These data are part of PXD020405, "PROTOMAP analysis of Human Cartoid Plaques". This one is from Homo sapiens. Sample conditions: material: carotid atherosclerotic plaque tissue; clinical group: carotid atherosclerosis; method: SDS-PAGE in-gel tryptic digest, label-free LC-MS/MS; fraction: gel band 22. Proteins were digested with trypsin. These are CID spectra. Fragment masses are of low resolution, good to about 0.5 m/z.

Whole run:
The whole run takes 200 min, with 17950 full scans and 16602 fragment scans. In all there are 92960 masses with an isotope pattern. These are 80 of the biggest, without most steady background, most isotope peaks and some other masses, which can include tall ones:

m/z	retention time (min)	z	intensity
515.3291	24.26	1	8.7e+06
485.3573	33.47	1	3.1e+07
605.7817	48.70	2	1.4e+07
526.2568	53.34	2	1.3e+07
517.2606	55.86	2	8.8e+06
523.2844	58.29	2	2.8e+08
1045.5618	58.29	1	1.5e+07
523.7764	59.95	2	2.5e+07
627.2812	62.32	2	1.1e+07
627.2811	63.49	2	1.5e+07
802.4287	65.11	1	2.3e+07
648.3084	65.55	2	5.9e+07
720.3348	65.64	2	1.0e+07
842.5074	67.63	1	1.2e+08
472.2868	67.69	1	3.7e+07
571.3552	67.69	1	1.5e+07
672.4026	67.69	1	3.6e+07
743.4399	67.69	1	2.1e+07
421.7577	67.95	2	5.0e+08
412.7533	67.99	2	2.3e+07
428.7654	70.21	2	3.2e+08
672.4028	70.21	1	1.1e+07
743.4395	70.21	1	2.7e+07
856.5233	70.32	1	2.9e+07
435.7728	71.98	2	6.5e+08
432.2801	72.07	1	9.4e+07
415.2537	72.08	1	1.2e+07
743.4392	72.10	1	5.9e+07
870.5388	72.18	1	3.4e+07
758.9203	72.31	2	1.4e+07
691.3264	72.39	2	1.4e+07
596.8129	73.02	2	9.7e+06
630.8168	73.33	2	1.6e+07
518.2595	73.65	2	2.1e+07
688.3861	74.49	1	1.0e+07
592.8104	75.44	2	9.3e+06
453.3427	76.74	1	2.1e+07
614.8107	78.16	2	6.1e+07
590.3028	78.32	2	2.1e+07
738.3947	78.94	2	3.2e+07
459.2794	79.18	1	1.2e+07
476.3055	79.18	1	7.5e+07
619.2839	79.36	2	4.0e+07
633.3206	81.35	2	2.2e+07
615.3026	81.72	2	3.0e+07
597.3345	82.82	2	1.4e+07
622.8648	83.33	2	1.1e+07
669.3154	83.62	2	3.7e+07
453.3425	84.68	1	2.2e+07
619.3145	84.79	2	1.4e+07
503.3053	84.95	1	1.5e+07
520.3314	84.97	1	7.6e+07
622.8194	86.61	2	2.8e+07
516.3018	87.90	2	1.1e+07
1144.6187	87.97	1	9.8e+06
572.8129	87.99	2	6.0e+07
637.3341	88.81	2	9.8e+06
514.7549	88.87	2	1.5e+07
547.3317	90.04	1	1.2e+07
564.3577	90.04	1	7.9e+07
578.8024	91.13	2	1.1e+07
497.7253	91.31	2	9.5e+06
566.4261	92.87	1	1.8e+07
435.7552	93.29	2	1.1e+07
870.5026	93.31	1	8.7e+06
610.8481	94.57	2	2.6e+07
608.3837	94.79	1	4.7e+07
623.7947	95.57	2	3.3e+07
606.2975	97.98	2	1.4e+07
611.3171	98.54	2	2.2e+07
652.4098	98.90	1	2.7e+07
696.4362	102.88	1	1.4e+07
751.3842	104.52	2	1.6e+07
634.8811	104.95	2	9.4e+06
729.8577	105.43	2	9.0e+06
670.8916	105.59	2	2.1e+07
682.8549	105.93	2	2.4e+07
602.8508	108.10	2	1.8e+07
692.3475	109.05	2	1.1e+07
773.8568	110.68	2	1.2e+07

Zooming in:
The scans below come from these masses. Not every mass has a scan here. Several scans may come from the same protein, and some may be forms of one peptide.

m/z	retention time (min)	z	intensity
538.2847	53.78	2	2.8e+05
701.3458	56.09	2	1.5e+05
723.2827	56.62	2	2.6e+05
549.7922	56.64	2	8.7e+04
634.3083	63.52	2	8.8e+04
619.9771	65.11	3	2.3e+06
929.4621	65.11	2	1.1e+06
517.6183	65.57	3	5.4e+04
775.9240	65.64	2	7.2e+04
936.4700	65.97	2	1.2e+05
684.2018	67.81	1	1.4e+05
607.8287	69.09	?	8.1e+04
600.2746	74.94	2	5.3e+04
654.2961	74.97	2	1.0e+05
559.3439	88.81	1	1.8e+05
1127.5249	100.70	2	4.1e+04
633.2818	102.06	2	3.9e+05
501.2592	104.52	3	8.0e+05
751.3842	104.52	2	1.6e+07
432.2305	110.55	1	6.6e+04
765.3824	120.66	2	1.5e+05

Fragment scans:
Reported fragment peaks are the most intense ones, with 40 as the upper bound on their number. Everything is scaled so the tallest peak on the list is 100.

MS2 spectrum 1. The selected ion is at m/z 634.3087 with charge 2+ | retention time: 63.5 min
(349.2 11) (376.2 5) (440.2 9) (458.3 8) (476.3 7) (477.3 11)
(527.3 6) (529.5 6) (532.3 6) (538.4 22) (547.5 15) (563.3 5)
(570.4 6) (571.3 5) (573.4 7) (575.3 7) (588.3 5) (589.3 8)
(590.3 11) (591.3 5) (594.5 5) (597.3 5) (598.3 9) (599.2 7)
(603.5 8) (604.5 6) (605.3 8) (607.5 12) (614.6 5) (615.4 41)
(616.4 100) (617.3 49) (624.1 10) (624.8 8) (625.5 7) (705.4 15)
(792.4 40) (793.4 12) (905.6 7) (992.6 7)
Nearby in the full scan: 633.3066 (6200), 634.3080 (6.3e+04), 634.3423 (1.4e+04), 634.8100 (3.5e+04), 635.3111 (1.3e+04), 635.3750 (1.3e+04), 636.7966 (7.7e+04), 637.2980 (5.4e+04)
First choice: SSTSLSDLQSSR
Confidence: 99%
Matched peaks:
  349.2 y3
  458.3 b5-H2O
  476.3 b5
  477.3 y4
  538.4 y10-H2O++
  547.5 y10++
  563.3 b6
  573.4 y5-NH3
  590.3 y5
  591.3 y5 iso1
  625.5 parent-H2O++
  705.4 y6
  792.4 y7
  793.4 y7 iso1
  905.6 y8
  992.6 y9

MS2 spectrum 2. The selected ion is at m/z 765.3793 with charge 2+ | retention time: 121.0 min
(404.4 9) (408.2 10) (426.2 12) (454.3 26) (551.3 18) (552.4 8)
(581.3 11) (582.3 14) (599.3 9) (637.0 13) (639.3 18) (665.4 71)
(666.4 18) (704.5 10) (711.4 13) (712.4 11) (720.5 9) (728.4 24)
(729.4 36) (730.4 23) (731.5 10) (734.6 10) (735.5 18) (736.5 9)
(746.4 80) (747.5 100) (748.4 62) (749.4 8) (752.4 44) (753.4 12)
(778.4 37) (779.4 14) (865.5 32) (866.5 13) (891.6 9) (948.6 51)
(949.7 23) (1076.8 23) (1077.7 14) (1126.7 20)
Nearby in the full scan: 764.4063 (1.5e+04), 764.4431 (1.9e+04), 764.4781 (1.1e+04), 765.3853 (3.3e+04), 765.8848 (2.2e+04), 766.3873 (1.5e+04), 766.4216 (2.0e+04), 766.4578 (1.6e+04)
First choice: [+27.9949]-GDGPVQGIINFEQK
Confidence: 85%
Matched peaks:
  404.4 y3
  426.2 a5
  454.3 b5
  551.3 y4
  552.4 y4 iso1
  582.3 b6
  637.0 y11++
  639.3 b7
  665.4 y5
  666.4 y5 iso1
  752.4 b8
  753.4 b8 iso1
  778.4 y6
  779.4 y6 iso1
  865.5 b9
  866.5 b9 iso1
  891.6 y7
  948.6 y8
  949.7 y8 iso1
  1076.8 y9
  1077.7 y9 iso1
  1126.7 b11

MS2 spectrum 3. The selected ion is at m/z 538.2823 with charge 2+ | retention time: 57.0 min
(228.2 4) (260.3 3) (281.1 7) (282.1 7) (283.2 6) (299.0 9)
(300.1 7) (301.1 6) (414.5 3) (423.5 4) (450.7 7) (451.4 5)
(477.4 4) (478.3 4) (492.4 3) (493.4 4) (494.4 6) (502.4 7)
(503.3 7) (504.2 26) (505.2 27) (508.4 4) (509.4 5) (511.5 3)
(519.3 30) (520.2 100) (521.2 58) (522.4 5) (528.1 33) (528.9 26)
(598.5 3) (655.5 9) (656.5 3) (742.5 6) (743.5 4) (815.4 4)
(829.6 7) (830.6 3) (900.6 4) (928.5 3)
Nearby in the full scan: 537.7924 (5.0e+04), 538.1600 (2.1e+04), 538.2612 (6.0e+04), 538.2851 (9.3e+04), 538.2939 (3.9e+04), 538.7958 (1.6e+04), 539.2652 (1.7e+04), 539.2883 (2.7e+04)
First choice: SSASSGPQILK via the M+1 peak
Confidence: 85%
Matched peaks:
  228.2 b3-H2O
  260.3 y2
  477.4 b6
  494.4 y10++
  598.5 y5
  655.5 y6
  656.5 y6 iso1
  742.5 y7
  815.4 b9
  829.6 y8
  830.6 y8 iso1
  928.5 b10

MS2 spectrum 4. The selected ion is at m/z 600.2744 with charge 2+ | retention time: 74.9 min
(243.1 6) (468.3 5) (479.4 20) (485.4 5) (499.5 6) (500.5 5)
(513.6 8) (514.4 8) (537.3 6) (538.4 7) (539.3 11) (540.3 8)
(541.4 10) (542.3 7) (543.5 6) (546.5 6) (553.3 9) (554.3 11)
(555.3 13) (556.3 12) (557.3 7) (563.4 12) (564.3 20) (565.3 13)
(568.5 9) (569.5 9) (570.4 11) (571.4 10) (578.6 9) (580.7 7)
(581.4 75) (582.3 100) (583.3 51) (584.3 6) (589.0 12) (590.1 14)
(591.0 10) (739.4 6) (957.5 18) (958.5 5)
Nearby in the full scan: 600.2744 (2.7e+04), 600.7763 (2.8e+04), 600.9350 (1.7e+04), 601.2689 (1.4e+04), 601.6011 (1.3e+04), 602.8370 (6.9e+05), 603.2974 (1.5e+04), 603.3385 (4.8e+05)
First choice: LEAM[+15.9949]C[+71.0371]FDGVK
Confidence: 40%
Matched peaks:
  243.1 b2
  479.4 y8++
  739.4 y6
  957.5 y8
  958.5 y8 iso1

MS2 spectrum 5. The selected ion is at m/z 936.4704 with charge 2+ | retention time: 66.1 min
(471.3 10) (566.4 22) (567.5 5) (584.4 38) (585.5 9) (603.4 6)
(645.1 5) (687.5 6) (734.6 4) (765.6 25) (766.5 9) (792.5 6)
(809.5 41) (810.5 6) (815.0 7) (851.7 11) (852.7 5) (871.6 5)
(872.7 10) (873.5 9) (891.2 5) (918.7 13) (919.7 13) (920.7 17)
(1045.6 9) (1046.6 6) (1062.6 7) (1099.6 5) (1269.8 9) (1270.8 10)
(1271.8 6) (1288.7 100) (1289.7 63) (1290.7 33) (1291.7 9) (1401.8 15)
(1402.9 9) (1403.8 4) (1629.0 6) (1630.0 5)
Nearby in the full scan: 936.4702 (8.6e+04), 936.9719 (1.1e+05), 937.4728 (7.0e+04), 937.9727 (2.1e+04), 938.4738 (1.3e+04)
First choice: AVGDKLPEC[+57.0215]EAVC[+71.0371]GKPK
Confidence: 70%
Matched peaks:
  471.3 b5
  566.4 b6-H2O
  584.4 b6
  603.4 y5
  645.1 y11++
  765.6 y13++
  792.5 b8-H2O
  810.5 b8
  815.0 b15++
  851.7 y15++
  1045.6 y9-NH3
  1046.6 y9-NH3 iso1
  1062.6 y9
  1099.6 b10
  1269.8 b12
  1270.8 y11-H2O
  1271.8 y11-H2O iso1
  1288.7 y11
  1289.7 y11 iso1
  1401.8 y12
  1402.9 y12 iso1
  1629.0 b15
  1630.0 b15 iso1

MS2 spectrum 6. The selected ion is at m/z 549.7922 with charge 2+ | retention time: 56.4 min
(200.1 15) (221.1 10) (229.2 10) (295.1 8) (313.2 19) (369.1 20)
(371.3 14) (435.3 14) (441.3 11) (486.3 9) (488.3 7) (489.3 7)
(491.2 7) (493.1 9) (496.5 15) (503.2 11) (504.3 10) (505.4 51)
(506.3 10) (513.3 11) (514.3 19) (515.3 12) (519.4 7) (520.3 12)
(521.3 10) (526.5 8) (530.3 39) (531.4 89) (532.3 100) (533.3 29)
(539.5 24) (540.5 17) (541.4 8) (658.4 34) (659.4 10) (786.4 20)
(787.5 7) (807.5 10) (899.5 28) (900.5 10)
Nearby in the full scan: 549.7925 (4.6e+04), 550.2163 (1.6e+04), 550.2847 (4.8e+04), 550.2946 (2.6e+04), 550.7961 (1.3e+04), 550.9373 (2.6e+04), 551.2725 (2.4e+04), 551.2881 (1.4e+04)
First choice: AQLKPPATSDA
Confidence: 99%
Matched peaks:
  200.1 b2
  295.1 b3-H2O
  313.2 b3
  441.3 b4
  505.4 b10++ or y10-H2O++
  514.3 y10++
  520.3 b5-H2O
  658.4 y7
  659.4 y7 iso1
  786.4 y8
  787.5 y8 iso1
  807.5 b8
  899.5 y9
  900.5 y9 iso1

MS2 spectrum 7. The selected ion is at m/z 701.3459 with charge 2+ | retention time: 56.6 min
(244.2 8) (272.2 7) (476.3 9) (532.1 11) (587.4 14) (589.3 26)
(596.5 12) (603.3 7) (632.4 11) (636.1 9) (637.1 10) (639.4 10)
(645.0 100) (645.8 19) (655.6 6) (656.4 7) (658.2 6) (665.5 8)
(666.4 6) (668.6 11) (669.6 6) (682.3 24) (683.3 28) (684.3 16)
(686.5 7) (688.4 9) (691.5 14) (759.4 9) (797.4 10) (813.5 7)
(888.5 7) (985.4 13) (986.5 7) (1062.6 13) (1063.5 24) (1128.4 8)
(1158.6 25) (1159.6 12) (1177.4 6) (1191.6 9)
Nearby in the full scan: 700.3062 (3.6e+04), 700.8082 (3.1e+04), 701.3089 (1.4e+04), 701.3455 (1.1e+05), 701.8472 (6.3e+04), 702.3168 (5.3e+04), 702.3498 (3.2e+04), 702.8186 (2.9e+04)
First choice: LPEC[+71.0371]EAVC[+57.0215]GKPK
Confidence: 90%
Matched peaks:
  244.2 y2
  532.1 y9++
  587.4 y10-H2O++
  589.3 y5
  596.5 y10++
  636.1 y11-H2O++
  645.0 y11++
  686.5 a6
  688.4 y6
  759.4 y7
  813.5 b7
  888.5 y8
  1062.6 y9
  1158.6 b10
  1159.6 b10 iso1
  1191.6 y10

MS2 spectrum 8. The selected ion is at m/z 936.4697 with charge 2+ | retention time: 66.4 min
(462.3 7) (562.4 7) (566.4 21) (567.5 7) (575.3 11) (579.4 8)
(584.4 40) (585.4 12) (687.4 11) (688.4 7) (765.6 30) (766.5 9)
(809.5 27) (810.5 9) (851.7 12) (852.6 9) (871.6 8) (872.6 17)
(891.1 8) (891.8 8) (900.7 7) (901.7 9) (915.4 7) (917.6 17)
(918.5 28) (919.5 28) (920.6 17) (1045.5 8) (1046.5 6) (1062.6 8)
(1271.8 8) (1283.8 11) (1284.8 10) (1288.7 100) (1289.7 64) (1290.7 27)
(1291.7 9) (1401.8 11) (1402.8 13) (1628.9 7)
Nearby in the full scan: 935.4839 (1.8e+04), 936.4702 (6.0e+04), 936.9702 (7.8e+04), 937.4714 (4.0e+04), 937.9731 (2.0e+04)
Against scan 7, the neutral mass is about 470.25 Da heavier. The peaks in common include scan 7's y9. Moved by the same mass: scan 7's b7 to 1283.8 (b12 here), b10 to 1628.9 (b15 here).
First choice: AVGDKLPEC[+57.0215]E[+14.0157]AVC[+57.0215]GKPK
Confidence: 85%
Matched peaks:
  566.4 b6-H2O
  584.4 b6
  585.4 b6 iso1
  765.6 y13++
  851.7 y15++
  1045.5 y9-NH3
  1062.6 y9
  1271.8 y11-NH3
  1283.8 b12
  1284.8 b12 iso1
  1288.7 y11
  1289.7 y11 iso1
  1401.8 y12
  1628.9 b15

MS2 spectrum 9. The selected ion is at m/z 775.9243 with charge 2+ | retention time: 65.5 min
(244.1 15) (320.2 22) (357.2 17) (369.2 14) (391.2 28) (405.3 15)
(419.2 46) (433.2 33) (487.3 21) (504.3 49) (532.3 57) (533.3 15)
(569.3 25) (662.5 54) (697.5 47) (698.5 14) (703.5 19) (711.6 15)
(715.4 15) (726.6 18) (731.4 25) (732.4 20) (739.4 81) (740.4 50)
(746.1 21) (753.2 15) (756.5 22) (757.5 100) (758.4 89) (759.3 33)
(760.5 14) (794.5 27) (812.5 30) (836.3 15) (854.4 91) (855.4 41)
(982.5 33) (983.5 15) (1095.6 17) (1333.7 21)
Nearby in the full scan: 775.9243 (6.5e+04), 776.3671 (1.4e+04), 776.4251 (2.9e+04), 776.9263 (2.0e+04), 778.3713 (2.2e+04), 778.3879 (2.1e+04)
First choice: VKVELKN[+0.9840]GATYEAK
Confidence: 98%
Matched peaks:
  569.3 b5
  662.5 y12++
  697.5 b6
  698.5 b6 iso1
  726.6 y13++
  739.4 y7
  740.4 y7 iso1
  794.5 b7-H2O
  812.5 b7
  836.3 y8-H2O
  854.4 y8
  855.4 y8 iso1
  982.5 y9
  983.5 y9 iso1
  1095.6 y10
  1333.7 b12

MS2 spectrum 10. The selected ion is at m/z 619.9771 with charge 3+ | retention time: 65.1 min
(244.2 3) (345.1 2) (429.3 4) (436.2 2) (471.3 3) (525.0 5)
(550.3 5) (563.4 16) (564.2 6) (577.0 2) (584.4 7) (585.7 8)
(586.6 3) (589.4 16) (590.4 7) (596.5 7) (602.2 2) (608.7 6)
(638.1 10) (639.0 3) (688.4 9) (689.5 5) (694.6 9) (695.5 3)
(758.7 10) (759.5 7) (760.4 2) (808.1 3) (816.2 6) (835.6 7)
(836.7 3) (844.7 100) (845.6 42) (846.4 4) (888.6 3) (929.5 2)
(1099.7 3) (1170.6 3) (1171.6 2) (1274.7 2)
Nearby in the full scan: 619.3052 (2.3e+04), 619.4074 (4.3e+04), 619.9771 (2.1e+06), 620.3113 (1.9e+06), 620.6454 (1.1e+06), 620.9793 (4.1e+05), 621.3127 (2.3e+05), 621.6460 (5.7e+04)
Relative to scan 8, this peptide measures about 14.02 Da lighter. Recurring here: scan 8's b6. Moved by the same mass, divided by the ion's charge: scan 8's y11 to 1274.7, y13++ to 758.7, y15++ to 844.7.
First choice: AVGDKLPEC[+57.0215]EAVC[+57.0215]GKPK
Confidence: 99%
Matched peaks:
  244.2 y2
  429.3 y4
  471.3 b5
  525.0 y9++
  550.3 b10++
  563.4 y15+++
  577.0 b11-H2O++
  584.4 b6
  585.7 b11++
  589.4 y5
  590.4 y5 iso1
  638.1 y11++
  688.4 y6
  689.5 y6 iso1
  694.6 y12++
  758.7 y13++
  808.1 b15++
  816.2 y14++
  835.6 y15-H2O++
  844.7 y15++
  888.6 y8
  1170.6 b11
  1171.6 b11 iso1
  1274.7 y11

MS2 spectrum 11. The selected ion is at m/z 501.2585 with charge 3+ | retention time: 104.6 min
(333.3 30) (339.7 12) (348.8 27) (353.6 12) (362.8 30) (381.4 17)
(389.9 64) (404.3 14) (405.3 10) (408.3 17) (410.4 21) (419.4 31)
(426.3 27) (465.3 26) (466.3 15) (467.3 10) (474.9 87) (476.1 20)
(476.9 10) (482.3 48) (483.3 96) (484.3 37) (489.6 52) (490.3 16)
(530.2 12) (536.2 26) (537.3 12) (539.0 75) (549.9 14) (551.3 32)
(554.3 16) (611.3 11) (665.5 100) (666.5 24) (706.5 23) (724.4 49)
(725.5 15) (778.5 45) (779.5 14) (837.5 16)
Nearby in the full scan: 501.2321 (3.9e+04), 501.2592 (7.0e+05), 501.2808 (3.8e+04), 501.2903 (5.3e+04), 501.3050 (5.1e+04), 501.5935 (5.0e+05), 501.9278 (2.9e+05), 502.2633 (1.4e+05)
Relative to scan 2, the neutral mass is about 27.99 Da lighter. The peaks in common include that scan's y3, y4 and y6. Shifted by that mass: that scan's b5 to 426.3, b6 to 554.3, b7 to 611.3, b8 to 724.4, b9 to 837.5.
First choice: GDGPVQGIINFEQK
Confidence: 99%
Matched peaks:
  333.3 y5++
  362.8 b8++
  389.9 y6++
  404.3 y3
  408.3 b5-H2O
  410.4 b9-H2O++
  419.4 b9++
  426.3 b5
  474.9 y8++
  539.0 y9++
  549.9 b11++
  551.3 y4
  554.3 b6
  611.3 b7
  665.5 y12++ or y5
  724.4 b8
  725.5 b8 iso1
  778.5 y6
  779.5 y6 iso1
  837.5 b9

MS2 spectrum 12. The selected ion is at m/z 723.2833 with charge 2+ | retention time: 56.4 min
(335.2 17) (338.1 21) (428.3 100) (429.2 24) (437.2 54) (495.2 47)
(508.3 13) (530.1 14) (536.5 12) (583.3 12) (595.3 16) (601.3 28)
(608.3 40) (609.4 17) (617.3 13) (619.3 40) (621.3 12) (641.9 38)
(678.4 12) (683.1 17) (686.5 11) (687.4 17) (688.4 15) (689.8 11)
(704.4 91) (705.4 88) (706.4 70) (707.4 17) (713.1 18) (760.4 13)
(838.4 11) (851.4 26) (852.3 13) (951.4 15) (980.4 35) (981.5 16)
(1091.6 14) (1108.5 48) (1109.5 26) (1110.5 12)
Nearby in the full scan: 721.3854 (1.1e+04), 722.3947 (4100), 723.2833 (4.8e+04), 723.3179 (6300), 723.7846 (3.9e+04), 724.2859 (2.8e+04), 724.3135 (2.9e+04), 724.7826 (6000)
First choice: YC[+71.0371]QEQDLC[+57.0215]C[+57.0215]R
Confidence: 90%
Matched peaks:
  335.2 y2
  338.1 b2
  495.2 y3
  595.3 b4
  608.3 y4
  609.4 y4 iso1
  641.9 y9++
  838.4 b6
  851.4 y6
  852.3 y6 iso1
  951.4 b7
  980.4 y7
  981.5 y7 iso1
  1108.5 y8
  1109.5 y8 iso1

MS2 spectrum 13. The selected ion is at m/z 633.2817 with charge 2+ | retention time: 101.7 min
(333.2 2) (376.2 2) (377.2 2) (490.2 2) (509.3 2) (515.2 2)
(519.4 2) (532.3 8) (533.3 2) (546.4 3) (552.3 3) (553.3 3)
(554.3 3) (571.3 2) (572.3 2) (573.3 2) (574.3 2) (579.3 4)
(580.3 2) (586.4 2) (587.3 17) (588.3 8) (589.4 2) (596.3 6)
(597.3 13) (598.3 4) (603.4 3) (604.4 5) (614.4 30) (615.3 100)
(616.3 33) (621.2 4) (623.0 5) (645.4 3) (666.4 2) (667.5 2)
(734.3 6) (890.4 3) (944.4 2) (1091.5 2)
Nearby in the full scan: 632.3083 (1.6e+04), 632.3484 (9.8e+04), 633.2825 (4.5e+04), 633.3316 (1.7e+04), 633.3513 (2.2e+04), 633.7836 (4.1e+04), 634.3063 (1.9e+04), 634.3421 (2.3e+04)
First choice: [+27.9949]-EAFNMIDQNR
Confidence: 40%
Matched peaks:
  376.2 b3
  490.2 b4
  519.4 y8++
  532.3 y4
  533.3 y4 iso1
  603.4 b5-H2O
  621.2 b5
  645.4 y5
  734.3 b6
  890.4 y7

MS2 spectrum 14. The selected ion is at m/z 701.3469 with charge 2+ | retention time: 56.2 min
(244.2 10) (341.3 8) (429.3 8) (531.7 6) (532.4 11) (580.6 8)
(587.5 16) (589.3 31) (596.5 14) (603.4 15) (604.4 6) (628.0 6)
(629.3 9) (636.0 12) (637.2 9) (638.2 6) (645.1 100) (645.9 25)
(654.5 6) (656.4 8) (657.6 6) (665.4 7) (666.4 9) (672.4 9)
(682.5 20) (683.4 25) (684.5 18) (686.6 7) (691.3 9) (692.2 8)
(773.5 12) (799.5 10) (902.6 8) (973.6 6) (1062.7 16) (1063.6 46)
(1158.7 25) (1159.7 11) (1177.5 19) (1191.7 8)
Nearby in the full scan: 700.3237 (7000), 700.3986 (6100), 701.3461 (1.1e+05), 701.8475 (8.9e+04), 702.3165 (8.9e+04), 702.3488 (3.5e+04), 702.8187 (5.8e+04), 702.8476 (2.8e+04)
The same precursor as scan 7 and at about the same time. A modification may sit on another residue here, which would move the fragments between the two sites. Shared peaks include scan 7's b10, y2, y9, y9++, y10, y10++ and y11++.
First choice: LPEC[+57.0215]EAVC[+71.0371]GKPK
Confidence: 90%
Matched peaks:
  244.2 y2
  429.3 y4
  531.7 y9++
  587.5 y10-H2O++
  596.5 y10++
  603.4 y5
  604.4 y5 iso1
  629.3 b5
  636.0 y11-H2O++
  645.1 y11++
  672.4 a6
  682.5 b6-H2O
  773.5 y7
  799.5 b7
  902.6 y8
  973.6 b8
  1062.7 y9
  1158.7 b10
  1159.7 b10 iso1
  1191.7 y10

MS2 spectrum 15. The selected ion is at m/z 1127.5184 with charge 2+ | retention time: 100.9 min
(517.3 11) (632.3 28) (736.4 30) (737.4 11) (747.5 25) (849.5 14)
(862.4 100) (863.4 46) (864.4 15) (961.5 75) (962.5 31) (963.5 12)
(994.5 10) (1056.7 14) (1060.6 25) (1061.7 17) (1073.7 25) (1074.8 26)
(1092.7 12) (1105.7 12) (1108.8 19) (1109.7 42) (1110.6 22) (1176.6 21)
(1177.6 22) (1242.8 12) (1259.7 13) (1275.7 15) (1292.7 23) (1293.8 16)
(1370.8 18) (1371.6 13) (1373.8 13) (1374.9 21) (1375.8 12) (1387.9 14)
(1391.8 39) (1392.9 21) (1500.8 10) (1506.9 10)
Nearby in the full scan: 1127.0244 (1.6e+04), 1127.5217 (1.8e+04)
First choice: QFYDQALQQAVVDDDANNAK via the M+1 peak
Confidence: 55%
Other possibilities: QFYDQ[+0.9840]ALQQAVVDDDANNAK, 15%; Q[+0.9840]FYDQALQQAVVDDDANNAK, 15%
Matched peaks, assuming the first:
  517.3 y5
  632.3 y6
  736.4 b6-NH3
  737.4 b6-NH3 iso1
  747.5 y7
  849.5 b7-NH3
  862.4 y8
  863.4 y8 iso1
  961.5 y9
  962.5 y9 iso1
  994.5 b8
  1060.6 y10
  1061.7 y10 iso1
  1176.6 b10-NH3
  1259.7 y12
  1275.7 b11-NH3
  1292.7 b11
  1293.8 b11 iso1
  1370.8 y13-NH3
  1371.6 y13-NH3 iso1
  1373.8 b12-H2O
  1391.8 b12
  1392.9 b12 iso1
  1500.8 y14
  1506.9 b13

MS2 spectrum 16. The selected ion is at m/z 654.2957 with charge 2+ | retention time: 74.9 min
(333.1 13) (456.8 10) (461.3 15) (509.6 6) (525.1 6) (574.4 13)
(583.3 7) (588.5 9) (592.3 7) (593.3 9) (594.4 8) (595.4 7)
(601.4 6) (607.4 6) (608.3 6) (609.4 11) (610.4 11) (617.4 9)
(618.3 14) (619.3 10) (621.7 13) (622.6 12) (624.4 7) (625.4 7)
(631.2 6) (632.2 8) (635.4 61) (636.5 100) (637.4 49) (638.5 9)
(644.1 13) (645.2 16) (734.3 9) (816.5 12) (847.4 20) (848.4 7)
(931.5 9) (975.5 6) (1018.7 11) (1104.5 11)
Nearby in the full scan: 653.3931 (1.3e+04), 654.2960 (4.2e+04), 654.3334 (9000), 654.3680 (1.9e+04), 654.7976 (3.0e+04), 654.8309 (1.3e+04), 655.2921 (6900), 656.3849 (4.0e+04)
First choice: [+27.9949]-NFSDNQLQEGK
Confidence: 90%
Matched peaks:
  333.1 y3
  461.3 y4
  574.4 y5
  583.3 y10++
  645.2 parent-H2O++
  734.3 b6
  816.5 y7
  847.4 b7
  848.4 b7 iso1
  931.5 y8
  975.5 b8
  1018.7 y9
  1104.5 b9

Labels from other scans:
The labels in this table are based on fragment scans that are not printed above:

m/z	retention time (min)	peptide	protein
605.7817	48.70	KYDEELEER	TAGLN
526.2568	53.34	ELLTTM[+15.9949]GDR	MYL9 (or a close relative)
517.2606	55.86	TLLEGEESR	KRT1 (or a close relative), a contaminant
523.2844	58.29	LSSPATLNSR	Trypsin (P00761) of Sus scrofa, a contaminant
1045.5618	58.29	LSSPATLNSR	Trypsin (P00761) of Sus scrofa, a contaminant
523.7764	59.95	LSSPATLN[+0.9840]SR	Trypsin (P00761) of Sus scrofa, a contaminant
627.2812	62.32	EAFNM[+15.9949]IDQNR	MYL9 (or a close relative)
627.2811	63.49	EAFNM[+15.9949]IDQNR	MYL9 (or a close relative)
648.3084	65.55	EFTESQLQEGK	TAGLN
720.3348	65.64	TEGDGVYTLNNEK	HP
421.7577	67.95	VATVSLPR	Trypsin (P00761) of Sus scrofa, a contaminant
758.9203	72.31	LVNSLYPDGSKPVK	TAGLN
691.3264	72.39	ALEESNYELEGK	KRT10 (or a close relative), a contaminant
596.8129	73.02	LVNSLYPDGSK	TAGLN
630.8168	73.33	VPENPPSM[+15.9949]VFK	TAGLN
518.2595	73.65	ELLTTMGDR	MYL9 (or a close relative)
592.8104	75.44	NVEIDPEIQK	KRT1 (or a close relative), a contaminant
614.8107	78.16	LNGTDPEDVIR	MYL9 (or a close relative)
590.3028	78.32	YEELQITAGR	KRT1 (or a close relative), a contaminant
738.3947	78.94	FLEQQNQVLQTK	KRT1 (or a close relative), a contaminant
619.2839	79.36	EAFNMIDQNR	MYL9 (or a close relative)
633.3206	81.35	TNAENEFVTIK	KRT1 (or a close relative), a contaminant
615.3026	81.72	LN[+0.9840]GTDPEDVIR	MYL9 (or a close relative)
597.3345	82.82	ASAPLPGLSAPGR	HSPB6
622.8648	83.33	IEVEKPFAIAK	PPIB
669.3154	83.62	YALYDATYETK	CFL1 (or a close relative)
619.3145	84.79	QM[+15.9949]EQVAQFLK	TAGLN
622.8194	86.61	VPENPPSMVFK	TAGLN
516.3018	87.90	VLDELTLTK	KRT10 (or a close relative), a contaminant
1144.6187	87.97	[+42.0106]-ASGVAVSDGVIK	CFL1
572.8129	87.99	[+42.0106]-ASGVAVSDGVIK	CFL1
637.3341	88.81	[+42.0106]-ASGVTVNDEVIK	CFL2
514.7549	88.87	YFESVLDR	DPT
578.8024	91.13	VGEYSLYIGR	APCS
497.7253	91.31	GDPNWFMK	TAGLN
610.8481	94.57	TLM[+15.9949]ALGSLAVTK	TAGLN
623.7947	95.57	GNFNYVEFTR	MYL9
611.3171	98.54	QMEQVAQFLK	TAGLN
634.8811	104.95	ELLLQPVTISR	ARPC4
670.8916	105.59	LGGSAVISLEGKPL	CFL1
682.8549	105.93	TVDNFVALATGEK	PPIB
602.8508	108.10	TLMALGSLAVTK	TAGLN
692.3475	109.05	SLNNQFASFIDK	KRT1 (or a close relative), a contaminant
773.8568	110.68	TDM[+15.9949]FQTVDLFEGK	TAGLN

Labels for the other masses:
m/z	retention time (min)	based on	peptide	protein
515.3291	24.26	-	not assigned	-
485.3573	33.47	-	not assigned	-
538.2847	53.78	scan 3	SSASSGPQILK via the M+1 peak	ITGA5
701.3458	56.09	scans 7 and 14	LPEC[+71.0371]EAVC[+57.0215]GKPK	HP (or a close relative)
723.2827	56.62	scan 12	YC[+71.0371]QEQDLC[+57.0215]C[+57.0215]R	TINAGL1
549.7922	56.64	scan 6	AQLKPPATSDA	ITGA5
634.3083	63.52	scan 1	SSTSLSDLQSSR	MMRN2
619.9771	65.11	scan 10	AVGDKLPEC[+57.0215]EAVC[+57.0215]GKPK	HP (or a close relative)
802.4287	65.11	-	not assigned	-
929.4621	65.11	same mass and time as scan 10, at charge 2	AVGDKLPEC[+57.0215]EAVC[+57.0215]GKPK	HP (or a close relative)
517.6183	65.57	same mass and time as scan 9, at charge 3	VKVELKN[+0.9840]GATYEAK	HTRA1
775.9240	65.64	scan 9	VKVELKN[+0.9840]GATYEAK	HTRA1
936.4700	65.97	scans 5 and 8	AVGDKLPEC[+57.0215]E[+14.0157]AVC[+57.0215]GKPK	HP (or a close relative)
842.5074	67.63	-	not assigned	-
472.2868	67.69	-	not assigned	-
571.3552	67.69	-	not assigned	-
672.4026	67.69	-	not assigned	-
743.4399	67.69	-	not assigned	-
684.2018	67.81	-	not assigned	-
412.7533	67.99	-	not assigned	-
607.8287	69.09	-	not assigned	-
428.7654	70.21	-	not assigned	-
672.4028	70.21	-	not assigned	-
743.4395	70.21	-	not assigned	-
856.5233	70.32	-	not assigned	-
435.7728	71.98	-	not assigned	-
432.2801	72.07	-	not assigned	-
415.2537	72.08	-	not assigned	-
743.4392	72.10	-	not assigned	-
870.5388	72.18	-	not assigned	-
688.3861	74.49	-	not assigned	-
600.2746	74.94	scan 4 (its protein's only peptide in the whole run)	LEAM[+15.9949]C[+71.0371]FDGVK (only a guess)	EIF1AX, if the peptide is right (rests on one peptide)
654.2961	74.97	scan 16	[+27.9949]-NFSDNQLQEGK	TAGLN2
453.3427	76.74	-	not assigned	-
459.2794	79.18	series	probably an ethoxylated polymer, in a series with steps of C2H4O	-
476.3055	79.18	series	probably an ethoxylated polymer, in a series with steps of C2H4O	-
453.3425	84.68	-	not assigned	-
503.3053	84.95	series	probably an ethoxylated polymer, in a series with steps of C2H4O	-
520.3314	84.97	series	probably an ethoxylated polymer, in a series with steps of C2H4O	-
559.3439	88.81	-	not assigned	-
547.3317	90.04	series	probably an ethoxylated polymer, in a series with steps of C2H4O	-
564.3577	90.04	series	probably an ethoxylated polymer, in a series with steps of C2H4O	-
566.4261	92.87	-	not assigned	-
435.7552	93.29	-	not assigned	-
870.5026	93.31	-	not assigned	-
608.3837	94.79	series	probably an ethoxylated polymer, in a series with steps of C2H4O	-
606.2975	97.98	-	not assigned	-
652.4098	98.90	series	probably an ethoxylated polymer, in a series with steps of C2H4O	-
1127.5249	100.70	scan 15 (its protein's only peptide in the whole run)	QFYDQALQQAVVDDDANNAK via the M+1 peak (modification uncertain)	CD81 (rests on one peptide)
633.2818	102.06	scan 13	[+27.9949]-EAFNMIDQNR (only a guess)	MYL9 (or a close relative), if the peptide is right
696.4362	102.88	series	probably an ethoxylated polymer, in a series with steps of C2H4O	-
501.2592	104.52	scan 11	GDGPVQGIINFEQK	SOD1
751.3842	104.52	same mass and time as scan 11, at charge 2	GDGPVQGIINFEQK	SOD1
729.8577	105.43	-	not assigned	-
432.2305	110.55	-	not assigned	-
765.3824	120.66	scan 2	[+27.9949]-GDGPVQGIINFEQK	SOD1

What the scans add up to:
- Scans 3 and 6: 2 peptides of Integrin alpha-5 (ITGA5, P08648). These scans cover residues 900-910 and 1039-1049 of its 1049 residues.
- Scans 7, 8, 10 and 14: 2 peptides of Haptoglobin (HP, P00738). These scans cover residues 137-153 of its 406 residues. Each could also come from a close relative. Scan 5 may belong here too.